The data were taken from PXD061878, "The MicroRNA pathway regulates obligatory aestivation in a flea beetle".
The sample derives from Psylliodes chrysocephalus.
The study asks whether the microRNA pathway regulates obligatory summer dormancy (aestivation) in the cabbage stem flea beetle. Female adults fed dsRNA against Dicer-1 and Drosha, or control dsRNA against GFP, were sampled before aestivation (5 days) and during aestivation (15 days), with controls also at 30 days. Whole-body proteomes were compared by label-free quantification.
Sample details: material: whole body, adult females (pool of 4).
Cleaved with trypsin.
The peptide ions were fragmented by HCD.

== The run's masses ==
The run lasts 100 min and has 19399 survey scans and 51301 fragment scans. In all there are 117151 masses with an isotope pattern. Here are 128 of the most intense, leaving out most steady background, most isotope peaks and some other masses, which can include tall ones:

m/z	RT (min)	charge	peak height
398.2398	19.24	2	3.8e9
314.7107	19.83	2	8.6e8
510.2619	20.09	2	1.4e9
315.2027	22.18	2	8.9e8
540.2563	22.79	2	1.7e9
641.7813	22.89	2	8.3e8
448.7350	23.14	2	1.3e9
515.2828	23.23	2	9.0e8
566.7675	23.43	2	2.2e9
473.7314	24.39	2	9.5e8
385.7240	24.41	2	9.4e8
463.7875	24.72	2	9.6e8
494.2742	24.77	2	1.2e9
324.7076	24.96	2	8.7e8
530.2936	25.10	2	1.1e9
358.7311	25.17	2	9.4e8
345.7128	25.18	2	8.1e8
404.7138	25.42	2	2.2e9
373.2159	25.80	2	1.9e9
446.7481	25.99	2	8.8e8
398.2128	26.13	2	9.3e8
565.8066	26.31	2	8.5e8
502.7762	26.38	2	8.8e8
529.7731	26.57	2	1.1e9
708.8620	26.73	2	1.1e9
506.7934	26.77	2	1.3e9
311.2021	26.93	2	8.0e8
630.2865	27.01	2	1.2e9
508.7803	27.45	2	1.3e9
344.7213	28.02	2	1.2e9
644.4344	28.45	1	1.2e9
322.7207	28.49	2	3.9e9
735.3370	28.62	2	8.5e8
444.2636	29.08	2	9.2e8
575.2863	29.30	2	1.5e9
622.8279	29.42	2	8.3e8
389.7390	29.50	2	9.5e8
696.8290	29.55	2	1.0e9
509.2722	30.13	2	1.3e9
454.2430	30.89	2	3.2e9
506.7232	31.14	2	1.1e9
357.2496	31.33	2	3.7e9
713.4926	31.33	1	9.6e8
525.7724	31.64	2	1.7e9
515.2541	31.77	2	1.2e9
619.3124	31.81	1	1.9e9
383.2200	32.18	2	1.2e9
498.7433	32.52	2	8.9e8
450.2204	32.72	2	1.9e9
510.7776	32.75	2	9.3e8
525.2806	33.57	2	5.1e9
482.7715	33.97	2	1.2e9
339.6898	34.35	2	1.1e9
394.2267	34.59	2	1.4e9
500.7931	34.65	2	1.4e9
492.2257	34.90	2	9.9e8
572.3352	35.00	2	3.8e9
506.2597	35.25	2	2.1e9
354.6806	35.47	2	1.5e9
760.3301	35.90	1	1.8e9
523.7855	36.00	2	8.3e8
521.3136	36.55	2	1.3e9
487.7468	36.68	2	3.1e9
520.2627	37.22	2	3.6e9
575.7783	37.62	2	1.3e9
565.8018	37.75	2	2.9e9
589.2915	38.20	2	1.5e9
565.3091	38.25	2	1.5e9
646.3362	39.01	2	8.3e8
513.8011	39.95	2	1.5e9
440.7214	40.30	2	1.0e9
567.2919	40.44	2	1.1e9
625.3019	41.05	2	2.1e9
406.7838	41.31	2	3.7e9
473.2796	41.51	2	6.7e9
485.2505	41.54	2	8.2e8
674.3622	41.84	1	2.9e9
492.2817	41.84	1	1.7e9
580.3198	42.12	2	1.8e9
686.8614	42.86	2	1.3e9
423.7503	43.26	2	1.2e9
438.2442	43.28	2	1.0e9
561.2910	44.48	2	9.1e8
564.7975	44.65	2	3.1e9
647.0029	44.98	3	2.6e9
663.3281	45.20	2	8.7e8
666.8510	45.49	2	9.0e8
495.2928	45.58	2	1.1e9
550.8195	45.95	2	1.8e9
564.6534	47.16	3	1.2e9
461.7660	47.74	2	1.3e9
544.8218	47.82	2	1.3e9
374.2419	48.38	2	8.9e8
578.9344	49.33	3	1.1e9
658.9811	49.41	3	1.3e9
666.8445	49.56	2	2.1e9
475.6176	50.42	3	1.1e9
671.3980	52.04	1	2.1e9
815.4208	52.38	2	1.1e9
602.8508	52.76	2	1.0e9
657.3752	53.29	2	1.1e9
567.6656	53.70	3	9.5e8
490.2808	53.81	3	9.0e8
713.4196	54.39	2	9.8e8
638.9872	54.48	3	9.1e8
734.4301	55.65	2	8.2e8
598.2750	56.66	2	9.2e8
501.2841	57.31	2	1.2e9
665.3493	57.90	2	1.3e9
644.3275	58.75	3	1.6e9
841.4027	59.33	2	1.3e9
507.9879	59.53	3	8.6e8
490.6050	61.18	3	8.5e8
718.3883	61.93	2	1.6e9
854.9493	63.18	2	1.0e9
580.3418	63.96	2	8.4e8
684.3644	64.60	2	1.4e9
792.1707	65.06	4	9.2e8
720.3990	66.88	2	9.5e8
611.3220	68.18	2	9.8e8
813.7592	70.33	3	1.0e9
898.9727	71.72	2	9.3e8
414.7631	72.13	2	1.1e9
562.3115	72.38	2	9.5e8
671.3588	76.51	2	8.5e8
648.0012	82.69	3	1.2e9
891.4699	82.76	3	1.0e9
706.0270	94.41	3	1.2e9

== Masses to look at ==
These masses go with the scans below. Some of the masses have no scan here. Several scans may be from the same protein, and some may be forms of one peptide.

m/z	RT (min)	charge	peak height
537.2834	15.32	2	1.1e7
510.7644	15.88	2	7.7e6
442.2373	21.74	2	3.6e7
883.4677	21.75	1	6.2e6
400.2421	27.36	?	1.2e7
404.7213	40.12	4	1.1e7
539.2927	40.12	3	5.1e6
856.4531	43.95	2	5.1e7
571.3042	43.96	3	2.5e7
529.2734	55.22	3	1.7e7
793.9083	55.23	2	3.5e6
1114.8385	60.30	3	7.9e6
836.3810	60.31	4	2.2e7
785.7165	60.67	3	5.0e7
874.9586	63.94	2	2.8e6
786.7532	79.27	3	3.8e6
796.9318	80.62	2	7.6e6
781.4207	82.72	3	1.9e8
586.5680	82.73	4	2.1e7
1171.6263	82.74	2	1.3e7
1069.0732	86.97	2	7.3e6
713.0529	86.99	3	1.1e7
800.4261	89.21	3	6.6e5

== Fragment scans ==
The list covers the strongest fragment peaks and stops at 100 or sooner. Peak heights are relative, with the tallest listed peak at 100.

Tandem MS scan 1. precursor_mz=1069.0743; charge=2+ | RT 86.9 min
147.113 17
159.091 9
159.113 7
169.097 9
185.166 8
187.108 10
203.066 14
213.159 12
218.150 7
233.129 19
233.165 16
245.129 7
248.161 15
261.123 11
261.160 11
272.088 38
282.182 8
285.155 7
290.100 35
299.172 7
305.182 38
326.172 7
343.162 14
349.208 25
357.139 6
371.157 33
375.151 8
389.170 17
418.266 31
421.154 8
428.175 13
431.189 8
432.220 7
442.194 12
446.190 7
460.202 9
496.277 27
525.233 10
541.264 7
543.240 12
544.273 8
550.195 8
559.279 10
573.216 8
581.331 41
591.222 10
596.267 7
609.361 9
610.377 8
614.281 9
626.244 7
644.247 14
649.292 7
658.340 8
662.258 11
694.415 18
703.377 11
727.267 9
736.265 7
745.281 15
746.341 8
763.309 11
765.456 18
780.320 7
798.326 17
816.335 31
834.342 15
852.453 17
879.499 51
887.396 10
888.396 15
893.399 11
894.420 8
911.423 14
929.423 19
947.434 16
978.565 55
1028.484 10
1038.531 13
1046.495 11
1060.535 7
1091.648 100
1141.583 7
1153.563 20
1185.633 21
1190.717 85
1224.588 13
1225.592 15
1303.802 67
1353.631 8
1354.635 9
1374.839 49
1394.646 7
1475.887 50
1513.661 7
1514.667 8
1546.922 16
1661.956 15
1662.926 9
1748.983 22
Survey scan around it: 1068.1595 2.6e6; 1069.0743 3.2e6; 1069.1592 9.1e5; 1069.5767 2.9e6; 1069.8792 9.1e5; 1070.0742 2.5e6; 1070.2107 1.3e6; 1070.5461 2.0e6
Marked peaks: y1 +K at 147.113 | y2 +A at 218.150 | y3 +S at 305.182 | y4 +L at 418.266 | y5 +Y at 581.331 | y6 +L at 694.415 | y7 +A at 765.456 | y8 +N at 879.499 | y9 +V at 978.565 | y10 +L at 1091.648 | y11 +V at 1190.717 | y12 +L at 1303.802 | y13 +A at 1374.839 | y14 +T at 1475.887 | y15 +A at 1546.922 | y16 +D at 1661.956 | y17 +S at 1748.983 | b2 +SD at 203.066 | b3 +S at 290.100 | b4 +V at 389.170 | b6 +SD at 591.222 | b7 +A at 662.258 | b8 +T at 763.309 | b9 +A at 834.342 | b10 +L at 947.434 | b11 +V at 1046.495 | b3-H2O at 272.088 | b4-H2O at 371.157 | b6-H2O at 573.216 | b7-H2O at 644.247 | b9-H2O at 816.335 | b10-H2O at 929.423 | b11-H2O at 1028.484 | b12-H2O at 1141.583 | internal-SV-CO at 159.113 | internal-SV-H2O at 169.097 | internal-LV-CO at 185.166 | internal-SV at 187.108 | internal-LV at 213.159 | internal-VNA at 285.155 | internal-NAL at 299.172 | internal-SDAT at 375.151
Top hit: SDSVSDATALVLVNALYLSAK
Confidence: 99%

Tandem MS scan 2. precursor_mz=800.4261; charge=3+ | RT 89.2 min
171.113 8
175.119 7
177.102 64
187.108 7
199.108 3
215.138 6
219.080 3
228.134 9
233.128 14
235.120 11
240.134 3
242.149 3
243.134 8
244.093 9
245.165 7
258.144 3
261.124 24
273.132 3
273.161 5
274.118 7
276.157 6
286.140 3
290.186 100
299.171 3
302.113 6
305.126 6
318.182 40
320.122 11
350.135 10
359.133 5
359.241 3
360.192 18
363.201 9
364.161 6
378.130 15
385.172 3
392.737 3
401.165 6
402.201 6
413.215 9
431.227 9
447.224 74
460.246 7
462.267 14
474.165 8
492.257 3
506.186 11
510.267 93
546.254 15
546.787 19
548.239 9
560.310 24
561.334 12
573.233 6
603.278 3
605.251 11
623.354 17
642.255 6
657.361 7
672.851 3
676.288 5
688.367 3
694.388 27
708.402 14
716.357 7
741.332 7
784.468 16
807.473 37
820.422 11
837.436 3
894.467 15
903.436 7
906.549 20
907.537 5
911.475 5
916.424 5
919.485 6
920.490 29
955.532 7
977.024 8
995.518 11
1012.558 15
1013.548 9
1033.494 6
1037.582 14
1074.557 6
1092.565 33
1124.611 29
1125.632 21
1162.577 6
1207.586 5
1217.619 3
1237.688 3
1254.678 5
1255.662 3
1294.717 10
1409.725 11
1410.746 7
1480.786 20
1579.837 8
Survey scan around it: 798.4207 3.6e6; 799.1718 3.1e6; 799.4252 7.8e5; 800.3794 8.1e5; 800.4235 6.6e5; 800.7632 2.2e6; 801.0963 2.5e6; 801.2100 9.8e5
Marked peaks: y2 +EK at 276.157 | y3 +H at 413.215 | y4 +P at 510.267 | y5 +L at 623.354 | y6 +A at 694.388 | y7 +I at 807.473 | y8 +V at 906.549 | y9 +M at 1037.582 | y10 +S at 1124.611 | y11 +L at 1237.688 | y12 +G at 1294.717 | y14 +AD at 1480.786 | y15 +V at 1579.837 | y17++ +PY at 920.490 | y18++ +L at 977.024 | b2 +[Carbamidomethyl]-FL at 318.182 | b3 +E at 447.224 | b4 +L at 560.310 | b5 +P at 657.361 | b6 +Y at 820.422 | b7 +V at 919.485 | b10 +ADG at 1162.577 | y2-H2O at 258.144 | y4-H2O at 492.257 | y17-H2O++ at 911.475 | a1 at 177.102 | a2 at 290.186 | internal-VA at 171.113 | internal-LE-CO at 215.138 | internal-SM at 219.080 | internal-PY-CO at 233.128 | internal-PH at 235.120 | internal-LE at 243.134 | internal-ADG at 244.093 | internal-PY at 261.124 | internal-VAD at 286.140 | internal-PYV at 360.192 | internal-PHE at 364.161 | internal-PYVA at 431.227 | internal-PYVAD at 546.254 | internal-PYVADG at 603.278
Top hit: [Carbamidomethyl]-FLELPYVADGLSMVIALPHEK
Confidence: 75%

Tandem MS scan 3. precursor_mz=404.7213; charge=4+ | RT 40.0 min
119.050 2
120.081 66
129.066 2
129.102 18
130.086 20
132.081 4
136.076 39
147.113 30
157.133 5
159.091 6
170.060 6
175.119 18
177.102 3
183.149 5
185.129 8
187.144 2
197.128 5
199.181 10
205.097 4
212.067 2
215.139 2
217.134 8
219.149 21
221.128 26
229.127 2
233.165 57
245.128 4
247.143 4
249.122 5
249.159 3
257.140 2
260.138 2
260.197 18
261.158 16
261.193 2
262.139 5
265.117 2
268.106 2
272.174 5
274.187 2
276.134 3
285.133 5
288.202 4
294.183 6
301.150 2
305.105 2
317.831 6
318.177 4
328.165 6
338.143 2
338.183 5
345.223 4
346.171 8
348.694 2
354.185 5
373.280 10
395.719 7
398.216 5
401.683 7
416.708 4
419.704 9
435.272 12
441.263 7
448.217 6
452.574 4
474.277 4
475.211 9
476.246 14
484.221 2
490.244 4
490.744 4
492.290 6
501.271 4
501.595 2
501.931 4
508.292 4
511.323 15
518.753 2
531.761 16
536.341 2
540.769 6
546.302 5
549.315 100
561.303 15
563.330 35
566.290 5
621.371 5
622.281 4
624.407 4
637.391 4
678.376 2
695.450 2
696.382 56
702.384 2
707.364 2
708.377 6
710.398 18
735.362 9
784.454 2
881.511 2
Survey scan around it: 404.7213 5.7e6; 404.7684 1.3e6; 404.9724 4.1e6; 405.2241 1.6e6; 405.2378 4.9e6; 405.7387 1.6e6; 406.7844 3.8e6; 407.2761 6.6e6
Marked peaks: y1 +K at 147.113 | y2 +I at 260.197 | y3 +L at 373.280 | y3++ at 187.144 | y4 +Y at 536.341 | y5 +T at 637.391 | y6 +F at 784.454 | y7 +P at 881.511 | y7++ at 441.263 | y11+++ at 452.574 | y12+++ +F at 501.595 | b2 +LF at 261.158 | b3 +H at 398.216 | b6 +AEH at 735.362 | b7++ +P at 416.708 | b8++ +F at 490.244 | b9++ +T at 540.769 | y1-H2O at 129.102 | y1-NH3 at 130.086 | y8-NH3++ at 501.271 | b9-H2O++ at 531.761 | a2 at 233.165 | a6 at 707.364 | internal-HAE at 338.143 | immonium F at 120.081 | immonium Y at 136.076 | b8++ 13C at 490.744
Top hit: LFHAEHPFTYLIK
Confidence: 99%

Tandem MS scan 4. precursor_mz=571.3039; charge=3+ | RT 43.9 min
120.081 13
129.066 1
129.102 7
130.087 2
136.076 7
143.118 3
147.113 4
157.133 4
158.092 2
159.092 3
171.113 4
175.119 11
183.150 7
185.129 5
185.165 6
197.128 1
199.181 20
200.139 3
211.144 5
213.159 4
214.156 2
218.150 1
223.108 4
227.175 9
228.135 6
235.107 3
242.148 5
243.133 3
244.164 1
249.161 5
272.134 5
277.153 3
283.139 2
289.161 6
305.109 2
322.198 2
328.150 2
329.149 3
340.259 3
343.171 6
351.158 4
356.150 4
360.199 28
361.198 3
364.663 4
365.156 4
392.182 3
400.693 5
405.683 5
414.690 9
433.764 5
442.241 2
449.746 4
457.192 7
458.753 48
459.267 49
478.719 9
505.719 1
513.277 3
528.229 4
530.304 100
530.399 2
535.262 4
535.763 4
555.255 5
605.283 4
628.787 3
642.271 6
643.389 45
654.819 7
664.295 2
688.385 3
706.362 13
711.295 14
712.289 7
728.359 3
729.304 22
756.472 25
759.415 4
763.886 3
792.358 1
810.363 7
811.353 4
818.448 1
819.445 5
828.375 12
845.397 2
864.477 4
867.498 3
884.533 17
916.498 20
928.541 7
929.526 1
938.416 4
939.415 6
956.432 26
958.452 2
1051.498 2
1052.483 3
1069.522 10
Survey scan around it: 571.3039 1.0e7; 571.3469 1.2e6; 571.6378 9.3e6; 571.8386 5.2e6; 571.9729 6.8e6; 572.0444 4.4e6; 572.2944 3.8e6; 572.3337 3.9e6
Marked peaks: y1 +R at 175.119 | y2 +N at 289.161 | y3 +A at 360.199 | y4 +V at 459.267 | y5 +A at 530.304 | y6 +L at 643.389 | y6++ at 322.198 | y7 +L at 756.472 | y8 +Q at 884.533 | b5 at 528.229 | b6 +N at 642.271 | b7 +S at 729.304 | b8 +V at 828.375 | b9 +Q at 956.432 | b10 +L at 1069.522 | y1-NH3 at 158.092 | y2-NH3 at 272.134 | y3-NH3 at 343.171 | y4-NH3 at 442.241 | y5-NH3 at 513.277 | y8-NH3 at 867.498 | y14-NH3++ at 763.886 | b7-H2O at 711.295 | b8-H2O at 810.363 | b8-NH3 at 811.353 | b9-H2O at 938.416 | b10-H2O at 1051.498 | b10-NH3 at 1052.483 | a3 at 242.148 | internal-AV-CO at 143.118 | internal-LA-CO at 157.133 | internal-AV at 171.113 | internal-LA at 185.129 | internal-LL-CO at 199.181 | internal-VQ-CO at 200.139 | internal-LL at 227.175 | internal-VQ at 228.135 | internal-PTE at 328.150 | internal-PTEE at 457.192
Top hit: APTEENSVQLLAVANR
Confidence: 99%

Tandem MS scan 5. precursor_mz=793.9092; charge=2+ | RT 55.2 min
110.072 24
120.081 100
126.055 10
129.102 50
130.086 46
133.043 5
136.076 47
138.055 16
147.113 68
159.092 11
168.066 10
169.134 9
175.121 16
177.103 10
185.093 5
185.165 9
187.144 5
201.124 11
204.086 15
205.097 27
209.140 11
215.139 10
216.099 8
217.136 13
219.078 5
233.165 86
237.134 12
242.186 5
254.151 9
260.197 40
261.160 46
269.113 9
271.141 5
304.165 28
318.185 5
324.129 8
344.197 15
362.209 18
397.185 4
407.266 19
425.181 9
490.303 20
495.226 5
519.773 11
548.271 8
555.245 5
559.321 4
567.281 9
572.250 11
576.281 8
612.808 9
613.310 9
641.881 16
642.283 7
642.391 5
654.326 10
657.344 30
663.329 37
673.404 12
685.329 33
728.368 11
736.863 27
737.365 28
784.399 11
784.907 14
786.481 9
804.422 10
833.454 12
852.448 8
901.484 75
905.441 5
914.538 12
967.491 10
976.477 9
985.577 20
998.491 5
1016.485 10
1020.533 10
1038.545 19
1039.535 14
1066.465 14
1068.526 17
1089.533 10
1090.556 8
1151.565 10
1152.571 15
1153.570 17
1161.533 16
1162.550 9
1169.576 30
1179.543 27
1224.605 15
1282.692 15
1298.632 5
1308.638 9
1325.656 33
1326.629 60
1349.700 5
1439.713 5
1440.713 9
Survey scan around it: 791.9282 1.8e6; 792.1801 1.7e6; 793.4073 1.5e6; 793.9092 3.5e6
Marked peaks: y1 +K at 147.113 | y2 +I at 260.197 | y3 +F at 407.266 | y6 +FSY at 804.422 | y7 +P at 901.484 | y8 +H at 1038.545 | y8++ at 519.773 | y9 +D at 1153.570 | y10 +A at 1224.605 | y10++ at 612.808 | y11 +T at 1325.656 | y11++ at 663.329 | y12++ +F at 736.863 | b2 +IF at 261.160 | b3 +T at 362.209 | b5 +AD at 548.271 | b6 +H at 685.329 | b9 +PFS at 1016.485 | b10 +Y at 1179.543 | b11 +F at 1326.629 | b12 +I at 1439.713 | y1-H2O at 129.102 | y1-NH3 at 130.086 | y2-H2O at 242.186 | y8-H2O at 1020.533 | y11-NH3 at 1308.638 | y11-H2O++ at 654.326 | b3-H2O at 344.197 | b10-H2O at 1161.533 | a2 at 233.165 | precursor-H2O++ at 784.399 | internal-ADH at 324.129 | internal-TADH at 425.181 | internal-PFSY at 495.226 | immonium H at 110.072 | immonium F at 120.081 | immonium Y at 136.076 | y10++ 13C at 613.310 | y12++ 13C at 737.365 | precursor-H2O++ 13C at 784.907 | b12 13C at 1440.713
Top hit: IFTADHPFSYFIK as its M+1 isotope
Confidence: 99%

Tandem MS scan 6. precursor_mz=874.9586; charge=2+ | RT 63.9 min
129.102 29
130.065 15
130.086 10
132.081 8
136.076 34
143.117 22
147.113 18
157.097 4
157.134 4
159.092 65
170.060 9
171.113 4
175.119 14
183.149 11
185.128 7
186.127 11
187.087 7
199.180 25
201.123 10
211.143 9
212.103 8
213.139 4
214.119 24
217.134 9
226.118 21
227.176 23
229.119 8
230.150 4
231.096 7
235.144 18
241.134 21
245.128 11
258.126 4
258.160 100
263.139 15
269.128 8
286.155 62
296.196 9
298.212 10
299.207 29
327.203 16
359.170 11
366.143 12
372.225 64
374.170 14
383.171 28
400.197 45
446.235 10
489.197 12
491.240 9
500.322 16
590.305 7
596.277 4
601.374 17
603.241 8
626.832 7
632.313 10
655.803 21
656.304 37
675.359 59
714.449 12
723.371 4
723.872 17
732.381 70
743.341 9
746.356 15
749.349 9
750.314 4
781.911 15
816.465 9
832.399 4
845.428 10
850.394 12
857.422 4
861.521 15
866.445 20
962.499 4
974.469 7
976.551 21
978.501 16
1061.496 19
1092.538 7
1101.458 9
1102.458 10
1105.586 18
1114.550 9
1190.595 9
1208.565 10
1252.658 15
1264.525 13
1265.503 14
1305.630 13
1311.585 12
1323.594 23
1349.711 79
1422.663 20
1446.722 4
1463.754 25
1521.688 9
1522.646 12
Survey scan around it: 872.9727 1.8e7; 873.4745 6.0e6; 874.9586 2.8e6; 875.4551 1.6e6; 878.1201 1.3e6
Marked peaks: y1 +K at 147.113 | y3 +PQ at 372.225 | y4 +K at 500.322 | y5 +T at 601.374 | y6 +L at 714.449 | y7 +F at 861.521 | y8 +D at 976.551 | y9 +E at 1105.586 | y10 +F at 1252.658 | y10++ at 626.832 | y11 +P at 1349.711 | y11++ at 675.359 | y12 +N at 1463.754 | y12++ at 732.381 | y13++ +V at 781.911 | b2 +WV at 286.155 | b3 +N at 400.197 | y1-H2O at 129.102 | y1-NH3 at 130.086 | y12-NH3 at 1446.722 | y12-H2O++ at 723.371 | y12-NH3++ at 723.872 | b3-NH3 at 383.171 | a2 at 258.160 | precursor-NH3++ at 866.445 | internal-NP at 212.103 | internal-PF-CO at 217.134 | internal-PQ at 226.118 | internal-TK at 230.150 | internal-PF at 245.128 | internal-NPF at 359.170 | internal-PFE at 374.170 | internal-PFED at 489.197 | internal-PFEDFL at 749.349 | immonium W at 159.092
Top hit: WVNPFEDFLTKPQK
Confidence: 99%
Another precursor seems to contribute: GVGIVDFSEVNWNNAK, 2+, precursor 874.94. Ions: b2 at 157.097 | b3 at 214.119 | b4 at 327.203 | y4 at 446.235 | y5 at 632.313 | y6 at 746.356 | y7 at 845.428 | y8 at 974.469 | y9 at 1061.496 | y10 at 1208.565 | y11 at 1323.594 | y12 at 1422.663

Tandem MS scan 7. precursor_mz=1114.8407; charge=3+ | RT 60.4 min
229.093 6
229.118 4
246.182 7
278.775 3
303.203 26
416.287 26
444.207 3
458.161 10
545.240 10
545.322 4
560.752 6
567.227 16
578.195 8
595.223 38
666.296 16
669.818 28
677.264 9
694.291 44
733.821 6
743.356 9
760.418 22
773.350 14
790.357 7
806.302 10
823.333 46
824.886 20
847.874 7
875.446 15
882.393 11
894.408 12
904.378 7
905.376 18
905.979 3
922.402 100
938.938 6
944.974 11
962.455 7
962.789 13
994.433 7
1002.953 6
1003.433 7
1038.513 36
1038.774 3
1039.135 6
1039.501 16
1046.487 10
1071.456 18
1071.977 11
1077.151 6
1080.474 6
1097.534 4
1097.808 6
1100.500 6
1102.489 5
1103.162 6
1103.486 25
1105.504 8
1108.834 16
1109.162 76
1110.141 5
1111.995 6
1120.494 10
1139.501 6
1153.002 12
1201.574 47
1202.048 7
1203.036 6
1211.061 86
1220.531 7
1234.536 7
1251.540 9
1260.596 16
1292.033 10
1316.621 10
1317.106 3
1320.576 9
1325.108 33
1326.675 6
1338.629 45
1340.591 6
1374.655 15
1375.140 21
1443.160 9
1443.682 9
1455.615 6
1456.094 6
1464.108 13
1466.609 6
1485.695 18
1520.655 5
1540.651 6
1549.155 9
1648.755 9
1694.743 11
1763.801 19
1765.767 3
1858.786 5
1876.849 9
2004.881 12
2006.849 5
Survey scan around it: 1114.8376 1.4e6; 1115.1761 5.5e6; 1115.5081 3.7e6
Marked peaks: y2 +VK at 246.182 | y3 +G at 303.203 | y4 +L at 416.287 | y5 +E at 545.322 | y7 +NT at 760.418 | y8 +D at 875.446 | y9 +Y at 1038.513 | y10 +Y at 1201.574 | y11 +H at 1338.629 | y11++ at 669.818 | y12 +F at 1485.695 | y12++ at 743.356 | y13 +Y at 1648.755 | y13++ at 824.886 | y14 +D at 1763.801 | y14++ at 882.393 | y15 +I at 1876.849 | y15++ at 938.938 | y17++ +SQ at 1046.487 | y18++ +M at 1111.995 | y20++ +PT at 1211.061 | y21++ +V at 1260.596 | y22++ +E at 1325.108 | y23++ +V at 1374.655 | y24++ +H at 1443.160 | b2 +NN at 229.093 | b4 +ND at 458.161 | b5 +H at 595.223 | b6 +V at 694.291 | b7 +E at 823.333 | b8 +V at 922.402 | b10 +PT at 1120.494 | b10++ at 560.752 | b11 +M at 1251.540 | b13 +SQ at 1466.609 | b13++ at 733.821 | b14++ +I at 790.357 | b15 +D at 1694.743 | b15++ at 847.874 | b17 +YF at 2004.881 | b17++ at 1002.953 | b18++ +H at 1071.456 | b19++ +Y at 1153.002 | b20++ +Y at 1234.536 | b21++ +D at 1292.033 | b24++ +NTE at 1464.108 | b25++ +L at 1520.655 | b26++ +G at 1549.155 | y20-H2O++ at 1202.048 | b5-NH3 at 578.195 | b6-NH3 at 677.264 | b7-NH3 at 806.302 | b8-H2O at 904.378 | b8-NH3 at 905.376 | b10-H2O at 1102.489 | b10-NH3 at 1103.486 | b12-H2O at 1320.576 | b17-NH3++ at 994.433 | b24-NH3++ at 1455.615 | b26-NH3++ at 1540.651 | a5 at 567.227 | a6 at 666.296 | a8 at 894.408 | precursor-H2O+++ at 1108.834 | precursor-NH3+++ at 1109.162 | internal-VE at 229.118 | internal-SQID at 444.207 | internal-PTMSQ at 545.240
Top hit: NNNDHVEVPTMSQIDYFHYYDNTELGVK
Confidence: 99%

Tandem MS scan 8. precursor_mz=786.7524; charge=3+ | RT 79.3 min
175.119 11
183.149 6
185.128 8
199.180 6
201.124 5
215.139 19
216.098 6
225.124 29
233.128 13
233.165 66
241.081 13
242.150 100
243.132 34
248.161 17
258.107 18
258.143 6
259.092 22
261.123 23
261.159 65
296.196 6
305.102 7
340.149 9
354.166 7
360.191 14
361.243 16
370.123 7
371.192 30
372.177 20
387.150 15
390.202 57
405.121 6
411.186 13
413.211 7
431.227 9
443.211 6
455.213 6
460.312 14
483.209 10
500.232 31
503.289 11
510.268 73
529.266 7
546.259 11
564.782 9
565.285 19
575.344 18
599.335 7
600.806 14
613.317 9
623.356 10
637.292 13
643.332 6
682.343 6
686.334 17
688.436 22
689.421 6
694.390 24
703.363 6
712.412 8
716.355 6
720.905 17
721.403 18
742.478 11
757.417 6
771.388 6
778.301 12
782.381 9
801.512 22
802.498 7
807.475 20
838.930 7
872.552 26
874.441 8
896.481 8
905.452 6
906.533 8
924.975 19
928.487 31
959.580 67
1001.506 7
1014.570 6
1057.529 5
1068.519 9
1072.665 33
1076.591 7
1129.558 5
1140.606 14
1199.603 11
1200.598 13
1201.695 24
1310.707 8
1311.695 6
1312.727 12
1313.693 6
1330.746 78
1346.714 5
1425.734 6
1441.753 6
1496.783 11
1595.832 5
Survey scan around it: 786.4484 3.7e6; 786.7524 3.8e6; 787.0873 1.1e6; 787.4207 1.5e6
Marked peaks: y3 +HEK at 413.211 | y4 +P at 510.268 | y5 +L at 623.356 | y6 +A at 694.390 | y7 +I at 807.475 | y8 +V at 906.533 | y10 +SM[Oxidation] at 1140.606 | y12 +GL at 1310.707 | y13 +D at 1425.734 | y14 +A at 1496.783 | y15 +V at 1595.832 | y17++ +PY at 928.487 | b2 +FL at 261.159 | b3 +E at 390.202 | b4 +L at 503.289 | y2-H2O at 258.143 | y17-CH4SO++ at 896.481 | a2 at 233.165 | internal-PYV at 360.191 | internal-PYVA at 431.227 | internal-PYVAD at 546.259
Top hit: FLELPYVADGLSM[Oxidation]VIALPHEK
Confidence: 99%
Another precursor seems to contribute: IQEELSAIIDVITK, 2+, precursor 786.45. Ions: b2 at 242.150 | y2 at 248.161 | y3 at 361.243 | b3 at 371.192 | y4 at 460.312 | b4 at 500.232 | y5 at 575.344 | b5 at 613.317 | b7 at 771.388 | y7 at 801.512 | y9 at 959.580 | y10 at 1072.665 | y12 at 1330.746

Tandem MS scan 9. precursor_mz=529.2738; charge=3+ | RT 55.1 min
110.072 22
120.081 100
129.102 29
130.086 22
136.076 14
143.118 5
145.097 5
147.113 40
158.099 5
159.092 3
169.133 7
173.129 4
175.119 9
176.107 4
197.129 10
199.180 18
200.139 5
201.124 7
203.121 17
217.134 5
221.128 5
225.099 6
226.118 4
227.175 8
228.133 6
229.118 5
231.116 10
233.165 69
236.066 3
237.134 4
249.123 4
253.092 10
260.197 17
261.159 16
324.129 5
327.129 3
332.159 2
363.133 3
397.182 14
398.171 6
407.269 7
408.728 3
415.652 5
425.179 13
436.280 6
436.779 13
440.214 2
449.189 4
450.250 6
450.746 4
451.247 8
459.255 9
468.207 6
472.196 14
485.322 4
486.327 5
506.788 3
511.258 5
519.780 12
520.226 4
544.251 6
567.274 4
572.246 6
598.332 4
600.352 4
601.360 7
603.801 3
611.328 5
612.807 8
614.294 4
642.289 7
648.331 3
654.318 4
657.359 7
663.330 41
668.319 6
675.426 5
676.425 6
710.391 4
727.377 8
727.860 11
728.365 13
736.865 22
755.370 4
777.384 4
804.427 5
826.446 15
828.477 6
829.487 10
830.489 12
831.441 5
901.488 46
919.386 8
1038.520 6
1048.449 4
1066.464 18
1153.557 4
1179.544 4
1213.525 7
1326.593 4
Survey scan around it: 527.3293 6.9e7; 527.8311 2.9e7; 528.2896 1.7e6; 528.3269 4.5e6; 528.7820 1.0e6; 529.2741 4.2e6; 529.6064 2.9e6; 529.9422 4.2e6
Marked peaks: y1 +K at 147.113 | y2 +I at 260.197 | y3 +F at 407.269 | y5 +SY at 657.359 | y6 +F at 804.427 | y7 +P at 901.488 | y7++ at 451.247 | y8++ +H at 519.780 | y9 +D at 1153.557 | y10++ +A at 612.807 | y11++ +T at 663.330 | y12++ +F at 736.865 | b2 +IF at 261.159 | b10 at 1179.544 | b11 +F at 1326.593 | y1-H2O at 129.102 | y1-NH3 at 130.086 | y8-NH3++ at 511.258 | y10-H2O++ at 603.801 | y11-H2O++ at 654.318 | y12-H2O++ at 727.860 | y12-NH3++ at 728.365 | a2 at 233.165 | internal-FT-CO at 221.128 | internal-DH-CO at 225.099 | internal-FT at 249.123 | internal-DH at 253.092 | internal-ADH at 324.129 | internal-PFS at 332.159 | internal-FSY at 398.171 | internal-TADH at 425.179 | internal-PFSYF at 642.289 | immonium H at 110.072 | immonium F at 120.081 | immonium Y at 136.076
Top hit: IFTADHPFSYFIK
Confidence: 99%

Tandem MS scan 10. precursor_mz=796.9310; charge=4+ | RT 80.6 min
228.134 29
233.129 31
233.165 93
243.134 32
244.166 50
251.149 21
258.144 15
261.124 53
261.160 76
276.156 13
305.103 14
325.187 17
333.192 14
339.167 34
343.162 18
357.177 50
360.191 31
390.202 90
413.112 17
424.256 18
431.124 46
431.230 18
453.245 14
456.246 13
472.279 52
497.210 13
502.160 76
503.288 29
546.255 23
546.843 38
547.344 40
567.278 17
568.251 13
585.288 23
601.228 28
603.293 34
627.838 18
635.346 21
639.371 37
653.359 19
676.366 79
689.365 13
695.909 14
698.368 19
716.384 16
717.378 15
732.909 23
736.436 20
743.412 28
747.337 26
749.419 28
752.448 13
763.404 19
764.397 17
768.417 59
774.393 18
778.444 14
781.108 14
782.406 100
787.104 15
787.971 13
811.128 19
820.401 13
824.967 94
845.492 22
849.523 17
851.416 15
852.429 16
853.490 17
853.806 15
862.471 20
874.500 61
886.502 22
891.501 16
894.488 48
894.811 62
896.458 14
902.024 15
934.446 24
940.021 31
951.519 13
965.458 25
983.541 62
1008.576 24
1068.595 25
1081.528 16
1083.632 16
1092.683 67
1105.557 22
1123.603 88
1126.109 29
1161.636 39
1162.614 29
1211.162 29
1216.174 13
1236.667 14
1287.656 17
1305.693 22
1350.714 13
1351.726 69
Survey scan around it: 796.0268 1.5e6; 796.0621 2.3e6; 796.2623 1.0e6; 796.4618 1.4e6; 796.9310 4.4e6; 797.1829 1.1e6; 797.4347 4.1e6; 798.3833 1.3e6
Marked peaks: y2 +EK at 276.156 | y11++ at 627.838 | y12 +P at 1351.726 | y12++ at 676.366 | y13++ +L at 732.909 | y14++ +A at 768.417 | y15++ +I at 824.967 | y16++ +V at 874.500 | y17++ +M at 940.021 | y18++ +S at 983.541 | y20++ +GL at 1068.595 | y21++ +D at 1126.109 | y22++ +A at 1161.636 | y23++ +V at 1211.162 | y25+++ +PY at 894.488 | b2 +FL at 261.160 | b3 +E at 390.202 | b4 +L at 503.288 | b6 +PY at 763.404 | b7 +V at 862.471 | b10 +ADG at 1105.557 | b21++ at 1162.614 | y2-H2O at 258.144 | y11-H2O at 1236.667 | b12-H2O at 1287.656 | a2 at 233.165 | internal-VADG at 343.162 | internal-ADGL at 357.177 | internal-PYV at 360.191 | internal-PYVA at 431.230 | internal-PYVAD at 546.255
Top hit: FLELPYVADGLSMVIALPHEKEGLTALEK as its M+1 isotope
Confidence: 99%

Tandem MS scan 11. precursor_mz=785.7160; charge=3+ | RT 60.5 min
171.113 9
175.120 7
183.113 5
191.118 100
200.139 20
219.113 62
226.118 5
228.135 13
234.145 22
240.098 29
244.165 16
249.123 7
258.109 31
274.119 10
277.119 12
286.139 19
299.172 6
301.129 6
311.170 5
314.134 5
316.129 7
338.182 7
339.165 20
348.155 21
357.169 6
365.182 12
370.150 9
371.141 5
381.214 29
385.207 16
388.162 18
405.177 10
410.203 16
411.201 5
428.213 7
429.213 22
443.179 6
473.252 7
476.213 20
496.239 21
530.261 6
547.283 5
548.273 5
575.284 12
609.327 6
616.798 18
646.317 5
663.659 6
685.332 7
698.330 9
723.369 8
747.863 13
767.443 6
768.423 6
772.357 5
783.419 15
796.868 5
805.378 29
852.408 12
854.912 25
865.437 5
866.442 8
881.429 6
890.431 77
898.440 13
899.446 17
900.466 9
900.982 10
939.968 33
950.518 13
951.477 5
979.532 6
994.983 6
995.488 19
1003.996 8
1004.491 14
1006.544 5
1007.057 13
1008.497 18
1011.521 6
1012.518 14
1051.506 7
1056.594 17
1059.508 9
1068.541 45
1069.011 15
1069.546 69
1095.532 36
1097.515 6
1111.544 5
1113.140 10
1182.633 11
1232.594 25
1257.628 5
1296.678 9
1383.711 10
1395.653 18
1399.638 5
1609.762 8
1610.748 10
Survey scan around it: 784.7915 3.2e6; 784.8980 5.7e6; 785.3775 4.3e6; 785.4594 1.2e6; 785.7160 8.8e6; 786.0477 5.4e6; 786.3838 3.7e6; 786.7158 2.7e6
Marked peaks: y2 +SK at 234.145 | y3 +F at 381.214 | y4 +D at 496.239 | y5 +I at 609.327 | y6 +N at 723.369 | y7 +E at 852.408 | y8 +V at 951.477 | y9 +G at 1008.497 | y10 +S at 1095.532 | y10++ at 548.273 | y11 +H at 1232.594 | y11++ at 616.798 | y12 +Y at 1395.653 | y12++ at 698.330 | y13++ +V at 747.863 | y14 +D at 1609.762 | y14++ at 805.378 | y15++ +V at 854.912 | y16++ +A at 890.431 | y17++ +V at 939.968 | y18++ +Q at 1003.996 | b2 +AF at 219.113 | b3 +E at 348.155 | b4 +Q at 476.213 | b5 +V at 575.284 | b6 +A at 646.317 | y14-NH3++ at 796.868 | y16-H2O++ at 881.429 | y18-H2O++ at 994.983 | y18-NH3++ at 995.488 | y19-H2O++ at 1059.508 | a2 at 191.118 | a5 at 547.283 | internal-VA at 171.113 | internal-QV-CO at 200.139 | internal-QV at 228.135 | internal-EQ-H2O at 240.098 | internal-FE-CO at 249.123 | internal-EQ at 258.109 | internal-FE at 277.119 | internal-AVD at 286.139 | internal-QVA at 299.172 | internal-YH at 301.129 | internal-YHS-H2O at 370.150 | internal-VAVD at 385.207 | internal-YHS at 388.162 | internal-FEQ at 405.177 | internal-EQVA at 428.213 | y18++ 13C at 1004.491
Top hit: AFEQVAVDVYHSGVENIDFSK as its M+1 isotope
Confidence: 99%

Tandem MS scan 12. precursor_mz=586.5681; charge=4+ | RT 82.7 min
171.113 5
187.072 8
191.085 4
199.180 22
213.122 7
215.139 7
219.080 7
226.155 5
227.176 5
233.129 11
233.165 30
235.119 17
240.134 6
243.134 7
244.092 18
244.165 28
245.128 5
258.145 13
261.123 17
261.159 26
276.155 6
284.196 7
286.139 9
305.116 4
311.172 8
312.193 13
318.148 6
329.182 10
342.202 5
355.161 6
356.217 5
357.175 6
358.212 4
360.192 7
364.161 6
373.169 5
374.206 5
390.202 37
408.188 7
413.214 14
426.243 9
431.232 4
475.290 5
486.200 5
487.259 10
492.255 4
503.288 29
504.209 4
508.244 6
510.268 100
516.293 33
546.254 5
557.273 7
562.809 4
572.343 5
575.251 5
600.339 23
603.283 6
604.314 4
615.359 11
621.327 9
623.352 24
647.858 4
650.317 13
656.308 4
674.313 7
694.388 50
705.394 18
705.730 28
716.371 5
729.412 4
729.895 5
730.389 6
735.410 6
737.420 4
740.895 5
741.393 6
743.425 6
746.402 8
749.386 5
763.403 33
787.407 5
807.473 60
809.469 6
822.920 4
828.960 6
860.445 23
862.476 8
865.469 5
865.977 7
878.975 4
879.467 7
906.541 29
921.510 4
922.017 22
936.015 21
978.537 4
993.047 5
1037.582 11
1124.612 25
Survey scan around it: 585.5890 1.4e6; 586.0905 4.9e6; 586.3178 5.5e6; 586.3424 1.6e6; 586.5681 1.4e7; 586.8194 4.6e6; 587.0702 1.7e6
Marked peaks: y2 +EK at 276.155 | y3 +H at 413.214 | y4 +P at 510.268 | y5 +L at 623.352 | y6 +A at 694.388 | y7 +I at 807.473 | y8 +V at 906.541 | y9 +M at 1037.582 | y10 +S at 1124.612 | y10++ at 562.809 | y12++ +GL at 647.858 | y14++ +AD at 740.895 | b2 +FL at 261.159 | b3 +E at 390.202 | b4 +L at 503.288 | b5 +P at 600.339 | b6 +Y at 763.403 | b7 +V at 862.476 | y2-H2O at 258.145 | y4-H2O at 492.255 | a2 at 233.165 | a4 at 475.290 | a5 at 572.343 | a6 at 735.410 | internal-VA at 171.113 | internal-AD at 187.072 | internal-SM-CO at 191.085 | internal-LE-CO at 215.139 | internal-SM at 219.080 | internal-PY-CO at 233.129 | internal-PH at 235.119 | internal-LE at 243.134 | internal-ADG at 244.092 | internal-PY at 261.123 | internal-VIA at 284.196 | internal-VAD at 286.139 | internal-SMV at 318.148 | internal-LEL at 356.217 | internal-ADGL at 357.175 | internal-PYV at 360.192 | internal-PHE at 364.161 | internal-DGLS at 373.169 | internal-LPY at 374.206 | internal-PYVA at 431.232 | internal-PYVAD at 546.254 | y14++ 13C at 741.393
Top hit: FLELPYVADGLSMVIALPHEK as its M+1 isotope
Confidence: 99%

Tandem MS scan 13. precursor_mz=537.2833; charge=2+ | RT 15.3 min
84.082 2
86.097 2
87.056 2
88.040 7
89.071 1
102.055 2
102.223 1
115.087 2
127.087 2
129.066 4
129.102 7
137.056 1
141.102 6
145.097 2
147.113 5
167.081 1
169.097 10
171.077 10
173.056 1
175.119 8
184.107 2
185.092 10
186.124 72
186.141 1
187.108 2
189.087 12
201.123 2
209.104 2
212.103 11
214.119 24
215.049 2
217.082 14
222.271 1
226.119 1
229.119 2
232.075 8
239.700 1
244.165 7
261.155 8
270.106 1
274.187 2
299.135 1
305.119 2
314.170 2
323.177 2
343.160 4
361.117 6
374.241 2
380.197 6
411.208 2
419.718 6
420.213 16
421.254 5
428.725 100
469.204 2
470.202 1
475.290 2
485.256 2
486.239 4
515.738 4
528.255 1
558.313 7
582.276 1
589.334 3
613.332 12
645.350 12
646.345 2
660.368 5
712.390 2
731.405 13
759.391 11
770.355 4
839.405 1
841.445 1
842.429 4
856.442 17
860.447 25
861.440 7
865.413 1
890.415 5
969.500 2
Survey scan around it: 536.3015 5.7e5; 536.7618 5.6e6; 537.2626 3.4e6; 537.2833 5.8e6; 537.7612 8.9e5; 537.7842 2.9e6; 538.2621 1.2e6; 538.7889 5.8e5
Marked peaks: y1 +K at 147.113 | y2 +N at 261.155 | y3 +I at 374.241 | y4 +T at 475.290 | y5 +N at 589.334 | y6 +A at 660.368 | y7 +A at 731.405 | y8 +E at 860.447 | b2 +NV at 214.119 | b3 +E at 343.160 | y1-H2O at 129.102 | a1 at 87.056 | a2 at 186.124 | immonium K-NH3 at 84.082 | immonium L/I at 86.097 | immonium E at 102.055
Top hit: NVEAANTINK
Confidence: 99%

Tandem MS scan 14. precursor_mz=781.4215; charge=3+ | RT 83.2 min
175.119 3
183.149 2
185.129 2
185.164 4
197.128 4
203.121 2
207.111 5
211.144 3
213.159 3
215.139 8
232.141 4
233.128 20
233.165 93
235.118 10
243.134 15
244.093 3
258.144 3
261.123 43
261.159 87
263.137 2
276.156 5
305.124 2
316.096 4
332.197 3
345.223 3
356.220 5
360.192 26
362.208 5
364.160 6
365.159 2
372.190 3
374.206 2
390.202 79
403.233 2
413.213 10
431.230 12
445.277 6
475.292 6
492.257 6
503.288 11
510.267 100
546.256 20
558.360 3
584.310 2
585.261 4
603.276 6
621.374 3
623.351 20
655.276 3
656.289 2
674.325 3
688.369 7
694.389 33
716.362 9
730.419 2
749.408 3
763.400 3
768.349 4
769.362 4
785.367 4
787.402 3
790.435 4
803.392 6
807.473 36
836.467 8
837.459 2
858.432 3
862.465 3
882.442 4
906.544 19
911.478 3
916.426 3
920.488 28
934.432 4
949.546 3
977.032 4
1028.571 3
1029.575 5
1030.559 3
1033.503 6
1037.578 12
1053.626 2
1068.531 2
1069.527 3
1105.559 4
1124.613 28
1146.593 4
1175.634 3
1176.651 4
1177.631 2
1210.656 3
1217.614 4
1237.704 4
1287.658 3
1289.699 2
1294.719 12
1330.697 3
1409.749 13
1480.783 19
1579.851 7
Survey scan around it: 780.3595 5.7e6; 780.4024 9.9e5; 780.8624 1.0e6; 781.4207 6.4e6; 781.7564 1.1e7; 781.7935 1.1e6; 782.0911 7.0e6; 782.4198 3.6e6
Against scan 8, the neutral mass is about 15.99 Da lighter. Shared peaks include that scan's b3, b4, y3, y4, y5, y6, y7 and y8. Shifted by that mass: scan 8's y10 to 1124.613, y12 to 1294.719, y13 to 1409.749, y14 to 1480.783, y15 to 1579.851.
Marked peaks: y2 +EK at 276.156 | y3 +H at 413.213 | y3++ at 207.111 | y4 +P at 510.267 | y5 +L at 623.351 | y6 +A at 694.389 | y7 +I at 807.473 | y8 +V at 906.544 | y9 +M at 1037.578 | y10 +S at 1124.613 | y11 +L at 1237.704 | y12 +G at 1294.719 | y13 +D at 1409.749 | y14 +A at 1480.783 | y15 +V at 1579.851 | y15++ at 790.435 | y17++ +PY at 920.488 | y18++ +L at 977.032 | b2 +FL at 261.159 | b3 +E at 390.202 | b4 +L at 503.288 | b6 +PY at 763.400 | b7 +V at 862.465 | b10 +ADG at 1105.559 | y2-H2O at 258.144 | y4-H2O at 492.257 | y17-H2O++ at 911.478 | b3-H2O at 372.190 | b12-H2O at 1287.658 | a2 at 233.165 | a3 at 362.208 | a4 at 475.292 | internal-LP-CO at 183.149 | internal-IA at 185.129 | internal-VI-CO at 185.164 | internal-LP at 211.144 | internal-VI at 213.159 | internal-LE-CO at 215.139 | internal-PY-CO at 233.128 | internal-PH at 235.118 | internal-LE at 243.134 | internal-ADG at 244.093 | internal-PY at 261.123 | internal-YV at 263.137 | internal-LEL at 356.220 | internal-PYV at 360.192 | internal-PHE at 364.160 | internal-LPY at 374.206 | internal-PYVA at 431.230 | internal-PYVAD at 546.256 | internal-PYVADG at 603.276
Top hit: FLELPYVADGLSMVIALPHEK
Confidence: 99%

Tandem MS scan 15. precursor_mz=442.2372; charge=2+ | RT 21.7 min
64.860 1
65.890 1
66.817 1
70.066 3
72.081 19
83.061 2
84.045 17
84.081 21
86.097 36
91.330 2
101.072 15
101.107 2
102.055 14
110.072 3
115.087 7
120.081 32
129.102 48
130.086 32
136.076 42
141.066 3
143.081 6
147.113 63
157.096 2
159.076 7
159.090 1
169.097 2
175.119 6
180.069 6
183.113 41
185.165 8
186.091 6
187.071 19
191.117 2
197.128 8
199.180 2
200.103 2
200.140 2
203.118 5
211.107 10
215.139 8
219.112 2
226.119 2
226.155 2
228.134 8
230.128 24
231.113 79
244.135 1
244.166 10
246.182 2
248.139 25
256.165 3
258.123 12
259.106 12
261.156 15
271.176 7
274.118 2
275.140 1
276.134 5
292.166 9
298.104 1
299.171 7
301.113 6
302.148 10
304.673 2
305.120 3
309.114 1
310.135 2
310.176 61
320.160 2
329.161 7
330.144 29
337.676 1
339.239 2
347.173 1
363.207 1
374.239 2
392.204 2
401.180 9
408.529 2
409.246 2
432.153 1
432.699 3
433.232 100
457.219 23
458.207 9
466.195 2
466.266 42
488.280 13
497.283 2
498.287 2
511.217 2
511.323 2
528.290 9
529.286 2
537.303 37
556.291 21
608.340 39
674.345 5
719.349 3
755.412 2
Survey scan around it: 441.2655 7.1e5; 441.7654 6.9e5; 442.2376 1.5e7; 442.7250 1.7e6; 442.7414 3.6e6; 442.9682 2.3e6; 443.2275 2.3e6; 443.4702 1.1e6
Marked peaks: y1 +K at 147.113 | y2 +Y at 310.176 | y3 +V at 409.246 | y4 +G at 466.266 | y5 +A at 537.303 | y6 +A at 608.340 | y6++ at 304.673 | y7 +F at 755.412 | b2 +QF at 276.134 | b3 +A at 347.173 | y1-H2O at 129.102 | y1-NH3 at 130.086 | y2-H2O at 292.166 | b2-H2O at 258.123 | b2-NH3 at 259.106 | b3-H2O at 329.161 | b3-NH3 at 330.144 | b4-NH3 at 401.180 | b5-H2O at 457.219 | b5-NH3 at 458.207 | b6-H2O at 556.291 | b7-H2O at 719.349 | a1 at 101.072 | a2 at 248.139 | precursor-H2O++ at 433.232 | internal-AA-CO at 115.087 | internal-AA at 143.081 | internal-GV at 157.096 | internal-FA-CO at 191.117 | internal-AAG at 200.103 | internal-FA at 219.112 | internal-AGV at 228.134 | internal-AAGV at 299.171 | internal-GVY at 320.160 | immonium V at 72.081 | immonium Q-NH3 at 84.045 | immonium K-NH3 at 84.081 | immonium K at 101.107 | immonium F at 120.081 | immonium Y at 136.076
Top hit: QFAAGVYK
Confidence: 99%

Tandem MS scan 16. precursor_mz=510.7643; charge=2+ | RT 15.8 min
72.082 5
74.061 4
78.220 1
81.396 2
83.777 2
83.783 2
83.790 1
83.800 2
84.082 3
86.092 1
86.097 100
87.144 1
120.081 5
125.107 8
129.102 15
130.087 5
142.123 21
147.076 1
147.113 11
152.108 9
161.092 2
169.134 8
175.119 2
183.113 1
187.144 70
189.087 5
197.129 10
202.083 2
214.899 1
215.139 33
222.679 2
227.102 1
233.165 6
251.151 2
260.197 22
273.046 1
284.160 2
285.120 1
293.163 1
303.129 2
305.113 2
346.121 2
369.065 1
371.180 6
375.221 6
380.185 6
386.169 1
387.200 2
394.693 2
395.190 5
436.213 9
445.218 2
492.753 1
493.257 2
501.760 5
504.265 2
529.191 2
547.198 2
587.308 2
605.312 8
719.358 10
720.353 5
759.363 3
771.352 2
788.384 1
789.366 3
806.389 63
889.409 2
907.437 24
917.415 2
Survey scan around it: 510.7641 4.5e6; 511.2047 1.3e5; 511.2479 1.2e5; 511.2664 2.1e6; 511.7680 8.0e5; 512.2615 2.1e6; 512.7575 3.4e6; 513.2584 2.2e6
Marked peaks: y1 +K at 147.113 | y2 +L at 260.197 | y3 +D at 375.221 | y4 +E at 504.265 | y5 +T at 605.312 | y6 +N at 719.358 | y7 +S at 806.389 | y8 +T at 907.437 | b2 +LT at 215.139 | y1-H2O at 129.102 | y1-NH3 at 130.087 | y5-H2O at 587.308 | y7-H2O at 788.384 | y7-NH3 at 789.366 | y7-H2O++ at 394.693 | y8-H2O++ at 445.218 | b2-H2O at 197.129 | b3-H2O at 284.160 | a2 at 187.144 | precursor-H2O++ at 501.760 | internal-TS-CO at 161.092 | internal-TS at 189.087 | internal-SN at 202.083 | internal-TSN-H2O at 285.120 | internal-TSN at 303.129 | internal-TED at 346.121 | immonium T at 74.061 | immonium K-NH3 at 84.082 | immonium L/I at 86.097
Top hit: LTSNTEDLK
Confidence: 99%

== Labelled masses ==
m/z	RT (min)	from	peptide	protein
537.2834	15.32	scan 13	NVEAANTINK	Serpin domain-containing protein (A0A9P0GFL0)
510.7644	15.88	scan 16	LTSNTEDLK	Serpin domain-containing protein (A0A9P0GFL0)
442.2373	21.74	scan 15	QFAAGVYK	Serpin domain-containing protein (A0A9P0GFL0)
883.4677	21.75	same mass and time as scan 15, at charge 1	QFAAGVYK	Serpin domain-containing protein (A0A9P0GFL0)
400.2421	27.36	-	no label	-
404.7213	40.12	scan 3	LFHAEHPFTYLIK	a variant or close relative of Serpin domain-containing protein (A0A9P0GFL0)
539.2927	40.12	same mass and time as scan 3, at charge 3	LFHAEHPFTYLIK	a variant or close relative of Serpin domain-containing protein (A0A9P0GFL0)
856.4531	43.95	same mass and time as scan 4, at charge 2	APTEENSVQLLAVANR	Serpin domain-containing protein (A0A9P0GFL0)
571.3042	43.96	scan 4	APTEENSVQLLAVANR	Serpin domain-containing protein (A0A9P0GFL0)
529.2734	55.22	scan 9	IFTADHPFSYFIK	a variant or close relative of Serpin domain-containing protein (A0A9P0GFL0)
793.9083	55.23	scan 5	IFTADHPFSYFIK as its M+1 isotope	a variant or close relative of Serpin domain-containing protein (A0A9P0GFL0)
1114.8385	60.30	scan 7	NNNDHVEVPTMSQIDYFHYYDNTELGVK	Serpin domain-containing protein (A0A9P0GFL0)
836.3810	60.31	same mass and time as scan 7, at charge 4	NNNDHVEVPTMSQIDYFHYYDNTELGVK	Serpin domain-containing protein (A0A9P0GFL0)
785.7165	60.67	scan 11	AFEQVAVDVYHSGVENIDFSK as its M+1 isotope	Serpin domain-containing protein (A0A9P0GFL0)
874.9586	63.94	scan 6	WVNPFEDFLTKPQK	Serpin domain-containing protein (A0A9P0GFL0)
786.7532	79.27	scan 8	FLELPYVADGLSM[Oxidation]VIALPHEK	Serpin domain-containing protein (A0A9P0GFL0)
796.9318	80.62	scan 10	FLELPYVADGLSMVIALPHEKEGLTALEK as its M+1 isotope	Serpin domain-containing protein (A0A9P0GFL0)
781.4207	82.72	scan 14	FLELPYVADGLSMVIALPHEK	Serpin domain-containing protein (A0A9P0GFL0)
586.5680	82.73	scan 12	FLELPYVADGLSMVIALPHEK as its M+1 isotope	Serpin domain-containing protein (A0A9P0GFL0)
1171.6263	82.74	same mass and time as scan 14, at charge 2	FLELPYVADGLSMVIALPHEK	Serpin domain-containing protein (A0A9P0GFL0)
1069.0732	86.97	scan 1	SDSVSDATALVLVNALYLSAK	Serpin domain-containing protein (A0A9P0GFL0)
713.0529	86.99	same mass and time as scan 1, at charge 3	SDSVSDATALVLVNALYLSAK	Serpin domain-containing protein (A0A9P0GFL0)
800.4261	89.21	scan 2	[Carbamidomethyl]-FLELPYVADGLSMVIALPHEK (uncertain)	Serpin domain-containing protein (A0A9P0GFL0), if the peptide is right

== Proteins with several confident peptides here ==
- Scans 1, 3, 4, 5, 6, 7, 8, 9, 10, 11, 12, 13, 14, 15 and 16: 12 peptides of Serpin domain-containing protein (PSYICH_LOCUS8965, A0A9P0GFL0) or of its close relatives. Scan 2 may belong here too.